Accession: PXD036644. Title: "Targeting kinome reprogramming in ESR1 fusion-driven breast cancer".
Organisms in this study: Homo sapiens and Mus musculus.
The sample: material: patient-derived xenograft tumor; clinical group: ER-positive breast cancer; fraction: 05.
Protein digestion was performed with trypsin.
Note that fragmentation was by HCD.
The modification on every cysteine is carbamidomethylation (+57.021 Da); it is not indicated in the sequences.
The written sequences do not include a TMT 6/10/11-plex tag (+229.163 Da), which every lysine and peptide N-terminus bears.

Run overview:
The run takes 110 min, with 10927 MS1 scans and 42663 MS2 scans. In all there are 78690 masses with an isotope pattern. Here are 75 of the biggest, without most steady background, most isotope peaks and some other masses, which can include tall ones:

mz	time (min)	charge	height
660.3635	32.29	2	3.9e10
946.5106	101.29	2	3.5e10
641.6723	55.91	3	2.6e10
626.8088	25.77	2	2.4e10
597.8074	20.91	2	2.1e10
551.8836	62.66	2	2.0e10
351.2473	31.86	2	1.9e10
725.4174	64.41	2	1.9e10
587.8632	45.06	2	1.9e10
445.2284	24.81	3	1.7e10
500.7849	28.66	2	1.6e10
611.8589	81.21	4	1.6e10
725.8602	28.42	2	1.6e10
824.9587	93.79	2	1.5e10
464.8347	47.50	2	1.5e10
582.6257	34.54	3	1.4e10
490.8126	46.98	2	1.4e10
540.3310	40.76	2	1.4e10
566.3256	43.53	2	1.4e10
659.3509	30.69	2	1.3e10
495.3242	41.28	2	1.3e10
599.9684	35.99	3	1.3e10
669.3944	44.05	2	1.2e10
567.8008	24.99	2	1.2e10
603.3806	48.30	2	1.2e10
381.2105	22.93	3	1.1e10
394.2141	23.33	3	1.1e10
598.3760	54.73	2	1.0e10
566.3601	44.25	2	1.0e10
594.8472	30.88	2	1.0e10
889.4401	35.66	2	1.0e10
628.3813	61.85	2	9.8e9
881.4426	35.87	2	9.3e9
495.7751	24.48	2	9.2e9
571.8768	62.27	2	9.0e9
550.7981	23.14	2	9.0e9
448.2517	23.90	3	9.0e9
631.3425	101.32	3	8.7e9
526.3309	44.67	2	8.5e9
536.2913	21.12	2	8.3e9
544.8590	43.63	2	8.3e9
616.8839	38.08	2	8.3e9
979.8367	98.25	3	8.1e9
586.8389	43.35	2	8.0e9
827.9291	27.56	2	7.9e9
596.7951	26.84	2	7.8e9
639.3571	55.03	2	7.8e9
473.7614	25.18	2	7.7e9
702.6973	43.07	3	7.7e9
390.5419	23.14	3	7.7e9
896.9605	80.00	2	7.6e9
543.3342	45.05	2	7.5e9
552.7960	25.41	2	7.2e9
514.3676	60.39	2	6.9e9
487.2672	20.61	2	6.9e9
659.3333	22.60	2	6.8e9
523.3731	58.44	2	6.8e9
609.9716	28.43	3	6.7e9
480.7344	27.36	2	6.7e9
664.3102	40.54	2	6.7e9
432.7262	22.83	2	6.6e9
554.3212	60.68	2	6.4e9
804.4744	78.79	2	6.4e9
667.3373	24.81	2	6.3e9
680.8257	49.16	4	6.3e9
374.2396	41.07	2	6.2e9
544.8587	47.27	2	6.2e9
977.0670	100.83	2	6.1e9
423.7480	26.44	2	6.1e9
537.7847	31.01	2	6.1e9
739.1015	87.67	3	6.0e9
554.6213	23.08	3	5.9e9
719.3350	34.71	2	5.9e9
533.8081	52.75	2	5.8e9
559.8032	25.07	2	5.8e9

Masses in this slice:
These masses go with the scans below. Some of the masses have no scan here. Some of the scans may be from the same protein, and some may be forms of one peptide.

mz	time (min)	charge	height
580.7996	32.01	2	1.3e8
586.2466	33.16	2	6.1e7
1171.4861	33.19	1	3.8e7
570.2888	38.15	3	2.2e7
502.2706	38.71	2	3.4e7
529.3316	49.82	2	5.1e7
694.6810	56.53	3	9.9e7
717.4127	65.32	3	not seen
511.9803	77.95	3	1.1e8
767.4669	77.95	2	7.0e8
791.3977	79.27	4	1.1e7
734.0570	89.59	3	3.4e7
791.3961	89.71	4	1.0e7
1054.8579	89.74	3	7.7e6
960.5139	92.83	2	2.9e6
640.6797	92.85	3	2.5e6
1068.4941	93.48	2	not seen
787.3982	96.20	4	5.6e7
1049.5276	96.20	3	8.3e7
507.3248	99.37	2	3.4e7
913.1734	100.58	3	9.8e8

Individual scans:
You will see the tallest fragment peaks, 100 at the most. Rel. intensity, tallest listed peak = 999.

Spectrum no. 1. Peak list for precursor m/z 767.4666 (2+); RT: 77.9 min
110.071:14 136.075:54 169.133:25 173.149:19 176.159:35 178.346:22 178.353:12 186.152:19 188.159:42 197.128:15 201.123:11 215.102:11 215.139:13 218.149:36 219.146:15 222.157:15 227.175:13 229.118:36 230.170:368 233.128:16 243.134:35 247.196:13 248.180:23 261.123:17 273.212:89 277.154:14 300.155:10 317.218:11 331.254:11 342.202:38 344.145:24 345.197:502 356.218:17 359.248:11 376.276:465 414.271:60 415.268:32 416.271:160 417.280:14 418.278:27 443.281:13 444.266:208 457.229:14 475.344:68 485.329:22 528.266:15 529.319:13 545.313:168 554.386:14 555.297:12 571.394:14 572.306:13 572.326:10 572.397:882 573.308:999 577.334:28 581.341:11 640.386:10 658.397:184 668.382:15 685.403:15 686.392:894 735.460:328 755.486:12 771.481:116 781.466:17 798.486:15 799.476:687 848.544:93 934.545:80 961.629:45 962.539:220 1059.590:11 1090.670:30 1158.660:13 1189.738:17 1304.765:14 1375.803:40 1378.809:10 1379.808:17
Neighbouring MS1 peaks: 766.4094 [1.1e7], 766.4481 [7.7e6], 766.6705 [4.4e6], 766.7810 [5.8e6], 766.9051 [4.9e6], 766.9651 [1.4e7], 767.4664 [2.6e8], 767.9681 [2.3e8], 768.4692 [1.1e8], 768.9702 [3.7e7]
Best match: DVELLYPVK
Confidence in the match: very high
Labelled peaks:
m/z 573.308: b3
m/z 686.392: b4
m/z 572.397: y3
m/z 799.476: b5
m/z 345.197: b1
m/z 376.276: y1
m/z 230.170: cleaved tag
m/z 735.460: y4
m/z 962.539: b6
m/z 444.266: b2
m/z 658.397: a4
m/z 545.313: a3
m/z 416.271: a2
m/z 771.481: a5
m/z 848.544: y5
m/z 934.545: a6
m/z 475.344: y2
m/z 136.075: imm(Y)
m/z 961.629: y6
m/z 342.202: int VEL
m/z 229.118: int VE
m/z 243.134: int EL
m/z 1090.670: y7
m/z 169.133: int PV-CO
m/z 261.123: int YP
m/z 356.218: int ELL
m/z 1189.738: y8
m/z 781.466: b5-H2O
m/z 233.128: int YP-CO
m/z 197.128: int PV
m/z 668.382: b4-H2O
m/z 277.154: int LY
m/z 554.386: y3-H2O
m/z 215.139: int EL-CO
m/z 1158.660: b8
m/z 227.175: int LL
m/z 555.297: b3-H2O
m/z 359.248: y1-NH3
m/z 201.123: int VE-CO
m/z 1059.590: b7

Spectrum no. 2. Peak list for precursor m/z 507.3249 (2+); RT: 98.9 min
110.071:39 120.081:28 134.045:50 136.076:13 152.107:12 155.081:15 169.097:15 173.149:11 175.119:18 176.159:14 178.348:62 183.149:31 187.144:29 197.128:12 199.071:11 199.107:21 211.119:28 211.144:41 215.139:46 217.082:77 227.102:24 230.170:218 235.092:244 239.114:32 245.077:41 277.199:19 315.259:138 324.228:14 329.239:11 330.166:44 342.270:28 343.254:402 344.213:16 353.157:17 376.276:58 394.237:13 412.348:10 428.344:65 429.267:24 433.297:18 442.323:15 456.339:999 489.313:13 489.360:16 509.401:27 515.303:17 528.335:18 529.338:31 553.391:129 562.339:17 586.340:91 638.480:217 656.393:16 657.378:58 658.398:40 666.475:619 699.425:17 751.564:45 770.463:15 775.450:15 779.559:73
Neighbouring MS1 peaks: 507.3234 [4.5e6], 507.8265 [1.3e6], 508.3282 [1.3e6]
Best match: IIPLLTD
Confidence in the match: moderate
Alternatives: LLPLLTD (very low)
The I/L forms fit the peaks equally well.
Labelled peaks (best match):
m/z 456.339: b2
m/z 666.475: b4
m/z 343.254: b1
m/z 235.092: y2
m/z 230.170: cleaved tag
m/z 638.480: a4
m/z 315.259: a1
m/z 553.391: b3
m/z 217.082: y2-H2O
m/z 779.559: b5
m/z 428.344: a2
m/z 134.045: y1
m/z 215.139: int LT
m/z 751.564: a5
m/z 330.166: y3-H2O
m/z 211.144: int IP
m/z 183.149: int IP-CO
m/z 187.144: int LT-CO
m/z 324.228: int IPL
m/z 197.128: int LT-H2O

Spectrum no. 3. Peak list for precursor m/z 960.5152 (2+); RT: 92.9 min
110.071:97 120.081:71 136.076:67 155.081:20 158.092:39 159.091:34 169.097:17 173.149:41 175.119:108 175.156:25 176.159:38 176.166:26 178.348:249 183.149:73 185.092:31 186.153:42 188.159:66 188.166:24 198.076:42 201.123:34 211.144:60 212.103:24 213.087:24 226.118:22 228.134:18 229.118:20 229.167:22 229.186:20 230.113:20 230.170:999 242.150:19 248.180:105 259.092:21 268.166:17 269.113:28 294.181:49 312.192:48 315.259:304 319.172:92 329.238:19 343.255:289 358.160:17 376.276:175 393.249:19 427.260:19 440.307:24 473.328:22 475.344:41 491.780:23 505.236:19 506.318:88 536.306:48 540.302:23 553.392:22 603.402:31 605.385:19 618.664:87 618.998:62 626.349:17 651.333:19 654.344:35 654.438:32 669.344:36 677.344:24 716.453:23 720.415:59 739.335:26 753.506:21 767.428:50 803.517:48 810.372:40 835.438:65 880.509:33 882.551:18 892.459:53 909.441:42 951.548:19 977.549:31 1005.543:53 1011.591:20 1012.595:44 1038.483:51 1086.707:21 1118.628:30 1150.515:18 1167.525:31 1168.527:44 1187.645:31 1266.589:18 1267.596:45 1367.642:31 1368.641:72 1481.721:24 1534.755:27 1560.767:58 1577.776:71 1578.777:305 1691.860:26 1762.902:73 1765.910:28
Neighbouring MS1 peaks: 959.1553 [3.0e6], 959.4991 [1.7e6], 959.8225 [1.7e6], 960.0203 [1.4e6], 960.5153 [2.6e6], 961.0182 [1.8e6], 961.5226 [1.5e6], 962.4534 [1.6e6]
Best match: LPLTVEEVASFGEGSR
Confidence in the match: very high
Labelled peaks:
m/z 230.170: cleaved tag
m/z 315.259: a1
m/z 343.255: b1
m/z 175.119: y1
m/z 319.172: y3
m/z 1577.776: y15
m/z 120.081: imm(F)
m/z 1038.483: y10
m/z 294.181: int PLT-H2O
m/z 312.192: int PLT
m/z 1168.527: y11 isotope
m/z 909.441: y9
m/z 810.372: y8
m/z 158.092: y1-NH3
m/z 669.344: int PLTVEE
m/z 654.438: b4
m/z 1367.642: y13
m/z 1167.525: y11
m/z 739.335: y7
m/z 440.307: b2
m/z 540.302: int PLTVE
m/z 553.392: b3
m/z 753.506: b5
m/z 1011.591: b7
m/z 505.236: y5
m/z 882.551: b6
m/z 1266.589: y12
m/z 358.160: int VEE

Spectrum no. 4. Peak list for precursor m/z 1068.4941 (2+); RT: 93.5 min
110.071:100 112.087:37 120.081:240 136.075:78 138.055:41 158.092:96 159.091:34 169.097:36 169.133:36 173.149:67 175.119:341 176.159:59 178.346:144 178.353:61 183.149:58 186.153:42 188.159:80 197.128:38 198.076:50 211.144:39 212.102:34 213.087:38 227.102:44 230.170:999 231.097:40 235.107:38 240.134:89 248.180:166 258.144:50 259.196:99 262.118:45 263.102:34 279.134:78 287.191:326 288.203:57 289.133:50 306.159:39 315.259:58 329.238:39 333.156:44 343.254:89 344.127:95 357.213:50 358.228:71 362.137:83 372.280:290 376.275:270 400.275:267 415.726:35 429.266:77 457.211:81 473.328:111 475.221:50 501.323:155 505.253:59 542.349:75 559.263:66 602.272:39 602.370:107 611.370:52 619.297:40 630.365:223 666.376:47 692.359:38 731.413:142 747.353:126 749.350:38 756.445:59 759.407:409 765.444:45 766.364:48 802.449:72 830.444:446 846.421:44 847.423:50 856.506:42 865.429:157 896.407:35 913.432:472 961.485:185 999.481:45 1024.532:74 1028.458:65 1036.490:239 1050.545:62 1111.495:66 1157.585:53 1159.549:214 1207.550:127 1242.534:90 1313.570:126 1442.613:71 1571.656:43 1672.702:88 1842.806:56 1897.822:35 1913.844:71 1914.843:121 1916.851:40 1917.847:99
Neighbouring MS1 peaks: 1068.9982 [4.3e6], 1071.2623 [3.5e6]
Best match: GITEEAMM(+15.99)DFFNAQMR
Confidence in the match: high
Labelled peaks:
m/z 230.170: cleaved tag
m/z 913.432: y7
m/z 830.444: b6
m/z 759.407: b5
m/z 175.119: y1
m/z 287.191: b1
m/z 372.280: a2
m/z 400.275: b2
m/z 120.081: imm(F)
m/z 1036.490: parent-CH4SO²⁺
m/z 630.365: b4
m/z 1159.549: b9-CH4SO
m/z 961.485: b7
m/z 501.323: b3
m/z 731.413: a5
m/z 1313.570: y11-CH4SO
m/z 473.328: a3
m/z 602.370: a4
m/z 259.196: a1
m/z 158.092: y1-NH3
m/z 1242.534: y10-CH4SO
m/z 1672.702: y14-CH4SO
m/z 802.449: a6
m/z 1442.613: y12-CH4SO
m/z 1111.495: y9-CH4SO
m/z 1028.458: y8
m/z 505.253: y4
m/z 289.133: y2-NH3
m/z 766.364: y6
m/z 333.156: int FNA
m/z 1571.656: y13-CH4SO
m/z 619.297: y5
m/z 602.272: y5-NH3
m/z 306.159: y2
m/z 112.087: imm(R-NH3)
m/z 896.407: y7-NH3

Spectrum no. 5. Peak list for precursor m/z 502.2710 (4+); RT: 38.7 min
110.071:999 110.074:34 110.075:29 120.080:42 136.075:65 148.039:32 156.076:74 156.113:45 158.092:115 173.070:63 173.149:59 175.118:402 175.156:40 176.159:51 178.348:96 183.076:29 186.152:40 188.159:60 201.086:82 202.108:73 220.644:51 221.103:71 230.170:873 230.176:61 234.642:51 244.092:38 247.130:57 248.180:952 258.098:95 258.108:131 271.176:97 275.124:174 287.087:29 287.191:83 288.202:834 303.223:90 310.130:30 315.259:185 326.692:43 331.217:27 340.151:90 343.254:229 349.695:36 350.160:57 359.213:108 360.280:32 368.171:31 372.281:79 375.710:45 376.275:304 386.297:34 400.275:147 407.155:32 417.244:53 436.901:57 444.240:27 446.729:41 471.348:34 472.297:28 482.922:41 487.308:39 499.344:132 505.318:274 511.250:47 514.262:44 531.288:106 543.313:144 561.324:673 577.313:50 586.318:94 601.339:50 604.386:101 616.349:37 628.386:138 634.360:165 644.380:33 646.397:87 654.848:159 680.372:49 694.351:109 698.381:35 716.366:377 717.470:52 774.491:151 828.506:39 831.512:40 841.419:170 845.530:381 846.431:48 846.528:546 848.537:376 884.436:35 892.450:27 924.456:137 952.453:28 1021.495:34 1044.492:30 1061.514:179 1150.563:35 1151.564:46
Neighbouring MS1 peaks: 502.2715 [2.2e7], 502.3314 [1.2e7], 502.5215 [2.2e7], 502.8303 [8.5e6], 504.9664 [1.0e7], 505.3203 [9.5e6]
Best match: unassigned

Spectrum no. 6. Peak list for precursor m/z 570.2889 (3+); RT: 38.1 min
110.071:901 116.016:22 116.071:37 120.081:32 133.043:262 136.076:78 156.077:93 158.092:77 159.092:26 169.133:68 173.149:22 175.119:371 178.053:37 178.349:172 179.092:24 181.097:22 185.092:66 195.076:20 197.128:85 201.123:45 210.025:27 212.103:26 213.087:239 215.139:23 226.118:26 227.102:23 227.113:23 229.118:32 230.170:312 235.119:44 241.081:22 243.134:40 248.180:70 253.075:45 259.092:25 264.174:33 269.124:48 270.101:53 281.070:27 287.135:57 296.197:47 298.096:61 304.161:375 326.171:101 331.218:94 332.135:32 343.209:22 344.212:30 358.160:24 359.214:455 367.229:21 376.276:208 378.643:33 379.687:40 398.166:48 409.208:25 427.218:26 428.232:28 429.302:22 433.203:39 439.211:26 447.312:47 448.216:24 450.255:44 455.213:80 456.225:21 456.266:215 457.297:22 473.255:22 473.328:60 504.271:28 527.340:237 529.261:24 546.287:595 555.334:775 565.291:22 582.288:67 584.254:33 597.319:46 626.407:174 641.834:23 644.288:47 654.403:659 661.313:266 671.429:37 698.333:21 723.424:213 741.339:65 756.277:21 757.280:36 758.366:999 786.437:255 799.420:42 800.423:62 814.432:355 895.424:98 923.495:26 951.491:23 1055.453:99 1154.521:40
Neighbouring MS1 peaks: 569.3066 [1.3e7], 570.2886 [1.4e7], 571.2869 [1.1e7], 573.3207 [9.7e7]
Best match: EPVVCHPDLEER
Confidence in the match: very high
Labelled peaks:
m/z 758.366: y6
m/z 110.071: imm(H)
m/z 555.334: b3
m/z 654.403: b4
m/z 546.287: y4
m/z 359.214: b1
m/z 304.161: y2
m/z 175.119: y1
m/z 814.432: b5
m/z 230.170: cleaved tag
m/z 661.313: y5
m/z 133.043: imm(C(cam))
m/z 786.437: a5
m/z 213.087: int PD
m/z 527.340: a3
m/z 456.266: b2
m/z 626.407: a4
m/z 326.171: int PDL
m/z 1055.453: y8
m/z 895.424: y7
m/z 331.218: a1
m/z 197.128: int PV
m/z 455.213: int PDLE
m/z 158.092: y1-NH3
m/z 169.133: int PV-CO
m/z 582.288: b8²⁺
m/z 185.092: int PD-CO
m/z 741.339: y6-NH3
m/z 298.096: int CH
m/z 287.135: y2-NH3
m/z 270.101: int CH-CO
m/z 296.197: int PVV
m/z 644.288: y5-NH3
m/z 201.123: int DL-CO
m/z 235.119: int HP
m/z 1154.521: y9
m/z 379.687: y6²⁺
m/z 243.134: int LE
m/z 433.203: y3
m/z 584.254: int PDLEE
m/z 229.118: int DL
m/z 923.495: a6
m/z 439.211: y7-H2O²⁺
m/z 259.092: int EE
m/z 529.261: y4-NH3
m/z 448.216: y7²⁺
m/z 358.160: int DLE
m/z 951.491: b6
m/z 215.139: int LE-CO
m/z 241.081: int EE-H2O
m/z 456.225: int PVVC

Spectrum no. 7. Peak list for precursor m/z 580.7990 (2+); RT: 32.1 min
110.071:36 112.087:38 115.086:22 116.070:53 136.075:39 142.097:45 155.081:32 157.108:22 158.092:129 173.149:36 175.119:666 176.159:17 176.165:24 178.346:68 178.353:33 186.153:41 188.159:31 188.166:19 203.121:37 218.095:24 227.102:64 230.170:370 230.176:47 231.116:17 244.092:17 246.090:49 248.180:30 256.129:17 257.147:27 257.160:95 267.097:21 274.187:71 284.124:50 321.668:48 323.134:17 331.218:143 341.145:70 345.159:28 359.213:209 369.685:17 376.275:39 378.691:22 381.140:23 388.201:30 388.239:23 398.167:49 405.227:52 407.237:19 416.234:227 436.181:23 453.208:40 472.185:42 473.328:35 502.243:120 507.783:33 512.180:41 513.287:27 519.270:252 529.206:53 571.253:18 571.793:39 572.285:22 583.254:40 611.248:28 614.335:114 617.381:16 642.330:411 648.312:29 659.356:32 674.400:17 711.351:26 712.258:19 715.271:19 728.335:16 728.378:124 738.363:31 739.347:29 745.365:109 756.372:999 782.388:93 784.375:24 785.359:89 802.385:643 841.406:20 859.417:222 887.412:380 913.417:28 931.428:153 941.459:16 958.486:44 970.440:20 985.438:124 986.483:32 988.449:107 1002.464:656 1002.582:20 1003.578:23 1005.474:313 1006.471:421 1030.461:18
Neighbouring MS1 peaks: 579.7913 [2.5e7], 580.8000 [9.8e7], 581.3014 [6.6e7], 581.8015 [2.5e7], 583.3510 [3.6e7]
Best match: EGPENMVR
Confidence in the match: very high
Labelled peaks:
m/z 756.372: b5
m/z 175.119: y1
m/z 802.385: y7
m/z 642.330: b4
m/z 887.412: b6
m/z 230.170: cleaved tag
m/z 519.270: y4
m/z 416.234: b2
m/z 859.417: a6
m/z 359.213: b1
m/z 331.218: a1
m/z 158.092: y1-NH3
m/z 728.378: a5
m/z 502.243: y4-NH3
m/z 614.335: a4
m/z 745.365: y6
m/z 257.160: y2-NH3
m/z 785.359: y7-NH3
m/z 274.187: y2
m/z 341.145: int PEN
m/z 227.102: int PE
m/z 405.227: y3
m/z 284.124: int GPE
m/z 246.090: int NM
m/z 398.167: int GPEN
m/z 958.486: a7
m/z 472.185: int PENM
m/z 571.793: parent-H2O²⁺
m/z 112.087: imm(R-NH3)
m/z 203.121: int MV-CO
m/z 986.483: b7
m/z 155.081: int GP
m/z 738.363: b5-H2O
m/z 388.201: y3-NH3
m/z 739.347: b5-NH3
m/z 648.312: y5
m/z 345.159: int NMV
m/z 513.287: b3
m/z 218.095: int NM-CO
m/z 784.375: y7-H2O
m/z 388.239: a2
m/z 572.285: parent-NH3²⁺
m/z 157.108: y1-H2O
m/z 571.253: int PENMV
m/z 244.092: int EN
m/z 231.116: int MV
m/z 323.134: int PEN-H2O
m/z 728.335: y6-NH3

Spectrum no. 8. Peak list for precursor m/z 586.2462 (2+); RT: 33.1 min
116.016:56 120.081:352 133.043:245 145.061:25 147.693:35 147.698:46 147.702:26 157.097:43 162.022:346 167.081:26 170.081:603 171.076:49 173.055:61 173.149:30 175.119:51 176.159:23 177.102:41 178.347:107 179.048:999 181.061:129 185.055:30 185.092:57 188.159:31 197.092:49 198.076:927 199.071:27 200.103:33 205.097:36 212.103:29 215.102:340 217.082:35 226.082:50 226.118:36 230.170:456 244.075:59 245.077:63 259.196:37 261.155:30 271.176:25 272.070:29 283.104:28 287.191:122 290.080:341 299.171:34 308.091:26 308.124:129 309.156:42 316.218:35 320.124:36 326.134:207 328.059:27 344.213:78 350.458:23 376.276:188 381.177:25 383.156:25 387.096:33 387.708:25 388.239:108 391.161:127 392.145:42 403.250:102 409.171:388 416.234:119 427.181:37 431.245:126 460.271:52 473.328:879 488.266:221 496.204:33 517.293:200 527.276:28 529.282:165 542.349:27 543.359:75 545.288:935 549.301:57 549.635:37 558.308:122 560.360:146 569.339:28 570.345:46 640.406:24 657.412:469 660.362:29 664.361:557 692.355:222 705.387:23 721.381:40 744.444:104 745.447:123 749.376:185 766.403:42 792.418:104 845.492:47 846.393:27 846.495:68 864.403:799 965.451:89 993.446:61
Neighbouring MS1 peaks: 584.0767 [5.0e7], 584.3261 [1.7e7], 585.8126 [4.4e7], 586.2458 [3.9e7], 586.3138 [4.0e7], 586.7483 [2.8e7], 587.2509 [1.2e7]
Best match: GGSGGFGDEC
Confidence in the match: very high
Labelled peaks:
m/z 179.048: y1
m/z 545.288: b5
m/z 864.403: b8
m/z 664.361: a6
m/z 230.170: cleaved tag
m/z 120.081: imm(F)
m/z 290.080: y2-H2O
m/z 133.043: imm(C(cam))
m/z 692.355: b6
m/z 488.266: b4
m/z 517.293: a5
m/z 749.376: b7
m/z 431.245: b3
m/z 287.191: b1
m/z 403.250: a3
m/z 965.451: a9
m/z 344.213: b2
m/z 993.446: b9
m/z 460.271: a4
m/z 721.381: a7
m/z 259.196: a1
m/z 320.124: int FGD
m/z 316.218: a2
m/z 527.276: b5-H2O
m/z 846.393: b8-H2O
m/z 308.091: y2

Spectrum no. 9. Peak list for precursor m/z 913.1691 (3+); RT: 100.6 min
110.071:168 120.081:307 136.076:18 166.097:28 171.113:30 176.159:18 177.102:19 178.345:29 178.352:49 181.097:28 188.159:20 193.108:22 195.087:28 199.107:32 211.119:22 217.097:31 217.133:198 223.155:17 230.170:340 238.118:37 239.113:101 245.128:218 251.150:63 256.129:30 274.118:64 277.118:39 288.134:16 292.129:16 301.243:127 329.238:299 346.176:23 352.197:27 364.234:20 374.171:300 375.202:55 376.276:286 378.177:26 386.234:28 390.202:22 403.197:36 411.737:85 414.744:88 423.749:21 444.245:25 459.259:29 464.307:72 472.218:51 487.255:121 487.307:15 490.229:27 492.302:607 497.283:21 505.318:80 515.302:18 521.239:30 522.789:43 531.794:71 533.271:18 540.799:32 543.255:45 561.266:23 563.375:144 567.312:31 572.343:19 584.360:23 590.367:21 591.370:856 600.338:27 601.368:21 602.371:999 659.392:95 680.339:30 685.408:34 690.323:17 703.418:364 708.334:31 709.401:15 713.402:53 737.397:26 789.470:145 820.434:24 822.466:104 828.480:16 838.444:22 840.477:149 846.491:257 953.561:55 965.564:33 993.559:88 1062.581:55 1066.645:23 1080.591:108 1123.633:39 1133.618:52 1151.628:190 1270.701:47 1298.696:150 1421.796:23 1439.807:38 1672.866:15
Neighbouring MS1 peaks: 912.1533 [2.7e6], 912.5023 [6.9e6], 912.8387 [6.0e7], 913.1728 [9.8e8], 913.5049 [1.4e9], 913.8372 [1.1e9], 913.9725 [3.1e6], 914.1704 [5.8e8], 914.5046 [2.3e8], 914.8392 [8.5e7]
Best match: VYVPTGFSAFPFELLHTPEK
Confidence in the match: very high
Labelled peaks:
m/z 602.371: y3
m/z 591.370: b3
m/z 492.302: b2
m/z 703.418: y4
m/z 230.170: cleaved tag
m/z 120.081: imm(F)
m/z 374.171: int PFE
m/z 329.238: b1
m/z 376.276: y1
m/z 846.491: b6
m/z 245.128: int FP
m/z 217.133: int FP-CO
m/z 1151.628: b9
m/z 110.071: imm(H)
m/z 1298.696: b10
m/z 840.477: y5
m/z 789.470: b5
m/z 563.375: a3
m/z 301.243: a1
m/z 487.255: int PFEL
m/z 1080.591: b8
m/z 822.466: y5-H2O
m/z 239.113: int HT
m/z 993.559: b7
m/z 411.737: y5-H2O²⁺
m/z 505.318: y2
m/z 464.307: a2
m/z 274.118: int GFS-H2O
m/z 251.150: int LH
m/z 953.561: y6
m/z 1062.581: b8-H2O
m/z 1133.618: b9-H2O
m/z 1270.701: a10
m/z 1123.633: a9
m/z 277.118: int FE
m/z 1439.807: y10
m/z 238.118: int PTG-H2O
m/z 403.197: int PTGF
m/z 685.408: y4-H2O
m/z 965.564: a7
m/z 199.107: int PT
m/z 256.129: int PTG
m/z 521.239: int FPFE
m/z 171.113: int PT-CO
m/z 181.097: int PT-H2O
m/z 600.338: int PFELL
m/z 490.229: int PTGFS
m/z 352.197: int LHT
m/z 737.397: int PFELLH
m/z 1421.796: y10-H2O
m/z 584.360: y3-H2O
m/z 561.266: int PTGFSA
m/z 1066.645: y7
m/z 390.202: int FEL
m/z 211.119: int HT-CO
m/z 364.234: int LLH
m/z 136.076: imm(Y)
m/z 223.155: int LH-CO
m/z 828.480: b6-H2O
m/z 292.129: int GFS
m/z 487.307: y2-H2O

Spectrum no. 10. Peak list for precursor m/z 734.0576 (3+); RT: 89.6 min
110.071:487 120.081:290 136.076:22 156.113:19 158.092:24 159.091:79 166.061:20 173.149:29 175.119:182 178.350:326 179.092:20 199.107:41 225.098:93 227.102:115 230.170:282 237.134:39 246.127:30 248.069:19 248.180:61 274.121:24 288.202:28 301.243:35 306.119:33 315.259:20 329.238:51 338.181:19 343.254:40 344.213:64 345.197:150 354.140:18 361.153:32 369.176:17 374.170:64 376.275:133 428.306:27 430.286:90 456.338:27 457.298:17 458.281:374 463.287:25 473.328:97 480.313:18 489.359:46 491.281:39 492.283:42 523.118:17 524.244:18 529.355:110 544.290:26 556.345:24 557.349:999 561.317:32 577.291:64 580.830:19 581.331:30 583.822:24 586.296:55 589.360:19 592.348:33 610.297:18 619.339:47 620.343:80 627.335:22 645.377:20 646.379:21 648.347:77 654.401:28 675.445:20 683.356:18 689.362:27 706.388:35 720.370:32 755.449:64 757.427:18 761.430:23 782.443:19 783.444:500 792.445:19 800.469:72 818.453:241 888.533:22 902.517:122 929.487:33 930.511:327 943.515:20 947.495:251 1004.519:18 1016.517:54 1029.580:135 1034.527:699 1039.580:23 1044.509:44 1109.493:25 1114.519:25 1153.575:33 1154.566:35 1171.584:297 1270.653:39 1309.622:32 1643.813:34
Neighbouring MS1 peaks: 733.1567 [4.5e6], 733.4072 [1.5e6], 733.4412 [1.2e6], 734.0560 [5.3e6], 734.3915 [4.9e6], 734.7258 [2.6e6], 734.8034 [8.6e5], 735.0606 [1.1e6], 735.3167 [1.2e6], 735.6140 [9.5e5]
Best match: DLVPEFVHSEGLSCLIR
Confidence in the match: very high
Labelled peaks:
m/z 557.349: b3
m/z 1034.527: y9
m/z 783.444: b5
m/z 110.071: imm(H)
m/z 458.281: b2
m/z 930.511: b6
m/z 1171.584: y10
m/z 120.081: imm(F)
m/z 230.170: cleaved tag
m/z 947.495: y8
m/z 818.453: y7
m/z 175.119: y1
m/z 345.197: b1
m/z 1029.580: b7
m/z 902.517: a6
m/z 227.102: int PE
m/z 529.355: a3
m/z 225.098: int HS
m/z 430.286: a2
m/z 648.347: y5
m/z 577.291: y10-H2O²⁺
m/z 374.170: int PEF
m/z 755.449: a5
m/z 586.296: y10²⁺
m/z 1016.517: y9-H2O
m/z 199.107: int PE-CO
m/z 237.134: int VH
m/z 1270.653: y11
m/z 1154.566: y10-NH3
m/z 1643.813: y14
m/z 1153.575: y10-H2O
m/z 929.487: y8-H2O
m/z 561.317: y4
m/z 720.370: b11²⁺
m/z 361.153: int LSC
m/z 246.127: int CL-CO
m/z 288.202: y2
m/z 654.401: b4
m/z 544.290: y4-NH3
m/z 158.092: y1-NH3
m/z 274.121: int CL
m/z 583.822: b8²⁺
m/z 761.430: y6
m/z 627.335: b9²⁺
m/z 248.069: int SC
m/z 1004.519: b16-H2O²⁺
m/z 354.140: int HSE
m/z 610.297: int PEFVH

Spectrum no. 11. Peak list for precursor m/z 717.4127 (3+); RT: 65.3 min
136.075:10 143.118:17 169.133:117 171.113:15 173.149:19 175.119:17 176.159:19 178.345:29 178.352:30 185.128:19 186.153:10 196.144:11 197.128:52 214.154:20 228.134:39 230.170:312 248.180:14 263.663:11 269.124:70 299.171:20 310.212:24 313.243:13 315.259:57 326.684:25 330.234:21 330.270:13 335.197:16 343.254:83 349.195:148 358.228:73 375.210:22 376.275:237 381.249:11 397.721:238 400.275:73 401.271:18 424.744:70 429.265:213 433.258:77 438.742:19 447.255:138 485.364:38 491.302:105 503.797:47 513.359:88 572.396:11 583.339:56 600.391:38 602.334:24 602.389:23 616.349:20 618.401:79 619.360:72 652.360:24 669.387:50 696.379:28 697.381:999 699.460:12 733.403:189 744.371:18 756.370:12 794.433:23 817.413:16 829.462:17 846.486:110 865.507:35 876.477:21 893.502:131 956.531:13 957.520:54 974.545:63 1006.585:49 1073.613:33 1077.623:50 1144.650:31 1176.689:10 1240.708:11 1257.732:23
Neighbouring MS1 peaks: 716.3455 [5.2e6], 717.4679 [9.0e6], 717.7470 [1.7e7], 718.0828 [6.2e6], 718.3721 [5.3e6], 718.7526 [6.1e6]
Best match: QAPGNPVLAVQINQDK
Confidence in the match: very high
Labelled peaks:
m/z 697.381: b5
m/z 230.170: cleaved tag
m/z 376.275: y1
m/z 429.265: b2
m/z 733.403: y4
m/z 893.502: b7
m/z 169.133: int PV-CO
m/z 846.486: y5
m/z 491.302: y2
m/z 358.228: b1
m/z 619.360: y3
m/z 269.124: int PGN
m/z 974.545: y6
m/z 583.339: b4
m/z 957.520: y6-NH3
m/z 197.128: int PV
m/z 1077.623: b9
m/z 669.387: a5
m/z 1006.585: b8
m/z 228.134: int VQ
m/z 865.507: a7
m/z 1073.613: y7
m/z 1144.650: y8
m/z 602.334: y3-NH3
m/z 310.212: int PVL
m/z 1257.732: y9
m/z 794.433: b6
m/z 330.234: a1
m/z 876.477: b7-NH3
m/z 299.171: int AVQ
m/z 185.128: int LA
m/z 401.271: a2
m/z 143.118: int AV-CO
m/z 829.462: y5-NH3
m/z 171.113: int AV
m/z 956.531: y6-H2O
m/z 1240.708: y9-NH3
m/z 381.249: int PVLA
m/z 1176.689: b10

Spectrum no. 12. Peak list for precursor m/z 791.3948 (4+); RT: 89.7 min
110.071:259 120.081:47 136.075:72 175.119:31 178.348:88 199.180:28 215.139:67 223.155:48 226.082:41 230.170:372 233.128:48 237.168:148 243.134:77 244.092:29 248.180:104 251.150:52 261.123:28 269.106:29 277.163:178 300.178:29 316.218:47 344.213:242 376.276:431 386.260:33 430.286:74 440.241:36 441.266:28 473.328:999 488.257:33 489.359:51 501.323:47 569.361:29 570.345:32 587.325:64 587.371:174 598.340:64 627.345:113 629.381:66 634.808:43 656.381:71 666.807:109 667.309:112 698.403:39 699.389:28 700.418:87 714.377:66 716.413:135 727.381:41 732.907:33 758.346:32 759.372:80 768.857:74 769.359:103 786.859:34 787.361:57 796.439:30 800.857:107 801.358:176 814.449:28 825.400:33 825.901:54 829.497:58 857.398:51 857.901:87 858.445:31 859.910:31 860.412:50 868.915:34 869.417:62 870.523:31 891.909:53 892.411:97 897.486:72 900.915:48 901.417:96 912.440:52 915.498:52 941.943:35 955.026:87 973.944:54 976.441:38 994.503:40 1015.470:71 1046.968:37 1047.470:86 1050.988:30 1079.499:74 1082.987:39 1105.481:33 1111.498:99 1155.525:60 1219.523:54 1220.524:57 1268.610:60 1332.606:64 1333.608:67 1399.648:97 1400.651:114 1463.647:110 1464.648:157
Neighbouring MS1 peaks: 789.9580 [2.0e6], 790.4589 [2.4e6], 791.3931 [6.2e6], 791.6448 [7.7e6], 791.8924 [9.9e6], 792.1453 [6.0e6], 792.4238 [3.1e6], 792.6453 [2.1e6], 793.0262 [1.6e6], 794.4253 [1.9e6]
Best match: NPWSM(+15.99)DENLMHISYEAGILENPK
Confidence in the match: very high
Labelled peaks:
m/z 473.328: y2
m/z 376.276: y1
m/z 230.170: cleaved tag
m/z 110.071: imm(H)
m/z 344.213: b1
m/z 801.358: b11²⁺ isotope
m/z 587.371: y3
m/z 1464.648: b10 isotope
m/z 237.168: y2²⁺
m/z 716.413: y4
m/z 1400.651: b10-CH4SO isotope
m/z 627.345: b3
m/z 1463.647: b10
m/z 800.857: b11²⁺
m/z 892.411: b13-H2O²⁺ isotope
m/z 1399.648: b10-CH4SO
m/z 901.417: b13²⁺ isotope
m/z 857.901: b12²⁺ isotope
m/z 1047.470: b15²⁺ isotope
m/z 243.134: int LE
m/z 136.075: imm(Y)
m/z 1333.608: b9 isotope
m/z 215.139: int LE-CO
m/z 714.377: b4
m/z 1332.606: b9
m/z 1268.610: y20²⁺
m/z 1155.525: b8-CH4SO
m/z 829.497: y5
m/z 1220.524: b8 isotope
m/z 1219.523: b8
m/z 891.909: b13-H2O²⁺
m/z 251.150: int HI
m/z 912.440: b6-CH4SO
m/z 857.398: b12²⁺
m/z 900.915: b13²⁺
m/z 223.155: int HI-CO
m/z 316.218: a1
m/z 634.808: y20⁴⁺
m/z 226.082: int EN-H2O
m/z 698.403: y4-H2O
m/z 976.441: b6
m/z 1046.968: b15²⁺
m/z 1105.481: b7
m/z 570.345: y3-NH3
m/z 244.092: int EN
m/z 569.361: y3-H2O
m/z 269.106: int MH
m/z 441.266: b2
m/z 699.389: y4-NH3

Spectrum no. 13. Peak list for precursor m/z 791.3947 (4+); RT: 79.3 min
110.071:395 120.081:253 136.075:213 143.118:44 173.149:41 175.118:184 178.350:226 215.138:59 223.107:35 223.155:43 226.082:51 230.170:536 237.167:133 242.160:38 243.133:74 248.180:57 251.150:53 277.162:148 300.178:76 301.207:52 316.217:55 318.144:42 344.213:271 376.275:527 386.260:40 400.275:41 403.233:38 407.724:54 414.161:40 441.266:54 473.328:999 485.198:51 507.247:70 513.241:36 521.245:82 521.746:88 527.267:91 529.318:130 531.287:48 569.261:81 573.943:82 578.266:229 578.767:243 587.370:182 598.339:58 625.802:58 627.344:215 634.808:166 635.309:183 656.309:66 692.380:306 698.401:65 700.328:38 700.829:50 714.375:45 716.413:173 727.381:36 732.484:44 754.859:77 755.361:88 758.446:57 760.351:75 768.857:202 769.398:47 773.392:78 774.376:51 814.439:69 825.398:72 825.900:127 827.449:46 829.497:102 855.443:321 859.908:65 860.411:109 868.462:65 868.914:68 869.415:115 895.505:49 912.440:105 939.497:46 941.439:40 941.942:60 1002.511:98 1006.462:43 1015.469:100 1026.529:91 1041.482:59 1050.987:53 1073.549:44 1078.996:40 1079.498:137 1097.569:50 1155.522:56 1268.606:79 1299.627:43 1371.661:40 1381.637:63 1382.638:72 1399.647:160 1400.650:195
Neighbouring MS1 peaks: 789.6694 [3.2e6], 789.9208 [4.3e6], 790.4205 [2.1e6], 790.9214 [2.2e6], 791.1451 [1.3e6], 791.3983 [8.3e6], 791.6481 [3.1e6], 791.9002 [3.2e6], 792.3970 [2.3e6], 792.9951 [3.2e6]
The same precursor as scan 12, but 10 min earlier. Shared peaks include that scan's y1, y2, y2²⁺, y3, y4, y5, y20²⁺ and y20⁴⁺.
Best match: NPWSM(+15.99)DENLMHISYEAGILENPK
Confidence in the match: low
Alternatives: NPWSMDENLM(+15.99)HISYEAGILENPK (very low)
Same sequence; the site is what is uncertain.
Labelled peaks (best match):
m/z 473.328: y2
m/z 230.170: cleaved tag
m/z 376.275: y1
m/z 110.071: imm(H)
m/z 344.213: b1
m/z 627.344: b3
m/z 136.075: imm(Y)
m/z 1400.650: b10-CH4SO isotope
m/z 587.370: y3
m/z 716.413: y4
m/z 634.808: y20⁴⁺
m/z 1399.647: b10-CH4SO
m/z 237.167: y2²⁺
m/z 912.440: b6-CH4SO
m/z 829.497: y5
m/z 1268.606: y20²⁺
m/z 698.401: y4-H2O
m/z 1041.482: b7-CH4SO
m/z 1155.522: b8-CH4SO
m/z 316.217: a1
m/z 441.266: b2
m/z 714.375: b4

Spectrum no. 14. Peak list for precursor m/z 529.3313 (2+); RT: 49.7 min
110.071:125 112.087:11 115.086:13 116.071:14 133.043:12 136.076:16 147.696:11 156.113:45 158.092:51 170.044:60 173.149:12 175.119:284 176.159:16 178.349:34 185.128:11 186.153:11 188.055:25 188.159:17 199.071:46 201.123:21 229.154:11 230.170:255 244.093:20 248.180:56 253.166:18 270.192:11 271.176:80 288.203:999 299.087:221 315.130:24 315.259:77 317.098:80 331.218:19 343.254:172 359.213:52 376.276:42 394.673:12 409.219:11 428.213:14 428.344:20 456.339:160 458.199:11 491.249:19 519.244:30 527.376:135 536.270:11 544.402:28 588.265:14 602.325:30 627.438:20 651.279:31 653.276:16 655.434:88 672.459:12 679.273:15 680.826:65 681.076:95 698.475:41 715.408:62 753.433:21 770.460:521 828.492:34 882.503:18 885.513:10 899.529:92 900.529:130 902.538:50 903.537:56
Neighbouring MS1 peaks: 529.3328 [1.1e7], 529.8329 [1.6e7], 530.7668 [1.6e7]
Best match: LLAQDIR
Confidence in the match: high
Labelled peaks:
m/z 288.203: y2
m/z 770.460: b5
m/z 175.119: y1
m/z 230.170: cleaved tag
m/z 343.254: b1
m/z 456.339: b2
m/z 527.376: b3
m/z 655.434: b4
m/z 271.176: y2-NH3
m/z 315.259: a1
m/z 715.408: y6
m/z 158.092: y1-NH3
m/z 602.325: y5
m/z 315.130: int AQD
m/z 753.433: b5-NH3
m/z 428.344: a2
m/z 244.093: int QD
m/z 627.438: a4
m/z 428.213: int LAQD
m/z 185.128: int LA
m/z 270.192: y2-H2O
m/z 112.087: imm(R-NH3)

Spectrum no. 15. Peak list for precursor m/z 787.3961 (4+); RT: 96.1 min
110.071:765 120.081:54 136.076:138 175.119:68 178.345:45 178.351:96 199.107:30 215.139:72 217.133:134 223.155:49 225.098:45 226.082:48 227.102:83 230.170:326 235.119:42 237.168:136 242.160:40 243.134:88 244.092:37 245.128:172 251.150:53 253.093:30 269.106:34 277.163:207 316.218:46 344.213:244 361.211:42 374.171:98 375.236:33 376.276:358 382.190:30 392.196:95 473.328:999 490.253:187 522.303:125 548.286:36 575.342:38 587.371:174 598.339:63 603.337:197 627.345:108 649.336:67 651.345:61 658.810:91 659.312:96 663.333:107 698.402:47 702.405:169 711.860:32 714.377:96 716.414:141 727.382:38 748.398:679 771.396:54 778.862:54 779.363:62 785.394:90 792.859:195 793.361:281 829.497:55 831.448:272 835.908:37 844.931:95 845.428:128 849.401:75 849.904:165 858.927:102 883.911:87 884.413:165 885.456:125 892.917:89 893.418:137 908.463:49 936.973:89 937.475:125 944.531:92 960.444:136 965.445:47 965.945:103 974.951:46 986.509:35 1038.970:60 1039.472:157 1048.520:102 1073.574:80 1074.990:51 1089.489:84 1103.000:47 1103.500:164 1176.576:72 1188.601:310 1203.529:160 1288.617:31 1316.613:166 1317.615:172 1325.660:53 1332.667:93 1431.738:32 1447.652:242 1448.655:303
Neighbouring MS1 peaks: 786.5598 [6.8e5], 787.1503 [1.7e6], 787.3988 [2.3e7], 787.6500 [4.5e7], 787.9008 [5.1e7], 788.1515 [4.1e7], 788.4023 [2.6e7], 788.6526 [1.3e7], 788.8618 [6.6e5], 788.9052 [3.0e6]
Against scan 12, the neutral mass is about 15.99 Da lighter. Recurring here: scan 12's b3, b4, y1, y2, y2²⁺, y3, y4 and y5. Shifted by that mass: scan 12's b6 to 960.444, b7 to 1089.489, b8 to 1203.529, b9 to 1316.613, b10 to 1447.652.
Best match: NPWSMDENLMHISYEAGILENPK
Confidence in the match: very high
Labelled peaks:
m/z 473.328: y2
m/z 110.071: imm(H)
m/z 376.276: y1
m/z 230.170: cleaved tag
m/z 1448.655: b10 isotope
m/z 793.361: b11²⁺ isotope
m/z 344.213: b1
m/z 1447.652: b10
m/z 792.859: b11²⁺
m/z 587.371: y3
m/z 1317.615: b9 isotope
m/z 1316.613: b9
m/z 884.413: b13-H2O²⁺ isotope
m/z 1203.529: b8
m/z 716.414: y4
m/z 136.076: imm(Y)
m/z 893.418: b13²⁺ isotope
m/z 960.444: b6
m/z 237.168: y2²⁺
m/z 627.345: b3
m/z 965.945: b14-NH3²⁺
m/z 714.377: b4
m/z 892.917: b13²⁺
m/z 243.134: int LE
m/z 883.911: b13-H2O²⁺
m/z 1089.489: b7
m/z 849.401: b12²⁺
m/z 215.139: int LE-CO
m/z 1038.970: b15²⁺
m/z 829.497: y5
m/z 251.150: int HI
m/z 223.155: int HI-CO
m/z 226.082: int EN-H2O
m/z 1103.000: b17²⁺
m/z 965.445: b14-H2O²⁺
m/z 698.402: y4-H2O
m/z 316.218: a1
m/z 244.092: int EN
m/z 269.106: int MH
m/z 1288.617: a9
m/z 382.190: int LMH

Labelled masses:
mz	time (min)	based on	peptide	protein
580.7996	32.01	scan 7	EGPENMVR	ASPSCR1
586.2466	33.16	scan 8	GGSGGFGDEC	Bcam
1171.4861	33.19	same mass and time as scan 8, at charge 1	GGSGGFGDEC	Bcam
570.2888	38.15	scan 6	EPVVCHPDLEER	ASPSCR1
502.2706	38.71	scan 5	not assigned	-
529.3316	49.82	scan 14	LLAQDIR	EPHX1
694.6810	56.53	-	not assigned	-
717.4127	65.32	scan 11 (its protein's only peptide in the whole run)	QAPGNPVLAVQINQDK	U2AF2 (rests on one peptide)
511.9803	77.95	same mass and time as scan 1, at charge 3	DVELLYPVK	EPHX1
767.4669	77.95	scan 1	DVELLYPVK	EPHX1
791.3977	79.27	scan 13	NPWSM(+15.99)DENLMHISYEAGILENPK (site uncertain)	ASS1
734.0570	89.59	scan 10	DLVPEFVHSEGLSCLIR	Fhod1
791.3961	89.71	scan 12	NPWSM(+15.99)DENLMHISYEAGILENPK	ASS1
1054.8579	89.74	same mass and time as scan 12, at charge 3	NPWSM(+15.99)DENLMHISYEAGILENPK	ASS1
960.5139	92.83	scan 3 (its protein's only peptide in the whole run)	LPLTVEEVASFGEGSR	Fyco1 (rests on one peptide)
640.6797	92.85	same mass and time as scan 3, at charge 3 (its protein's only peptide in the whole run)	LPLTVEEVASFGEGSR	Fyco1 (rests on one peptide)
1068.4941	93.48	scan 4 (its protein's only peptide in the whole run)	GITEEAMM(+15.99)DFFNAQMR	U2AF2 (rests on one peptide)
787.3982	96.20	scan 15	NPWSMDENLMHISYEAGILENPK	ASS1
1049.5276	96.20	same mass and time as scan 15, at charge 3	NPWSMDENLMHISYEAGILENPK	ASS1
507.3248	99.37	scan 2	IIPLLTD (I or L uncertain)	EPHX1 (or a close relative)
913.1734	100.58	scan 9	VYVPTGFSAFPFELLHTPEK	EPHX1

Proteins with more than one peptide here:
- Scans 1, 2, 9 and 14: 4 peptides of Epoxide hydrolase 1 (EPHX1, P07099). These scans cover residues 160-166, 278-286, 392-411 and 440-446 of its 455 residues. 1 of the peptides could also come from a close relative.
- Scans 4 and 11: 2 peptides of Splicing factor U2AF 65 kDa subunit (U2AF2, P26368). These scans cover residues 159-174 and 180-195 of its 475 residues.
- Scans 6 and 7: 2 peptides of Tether containing UBX domain for GLUT4 (ASPSCR1, Q9BZE9). These scans cover residues 86-93 and 321-332 of its 553 residues.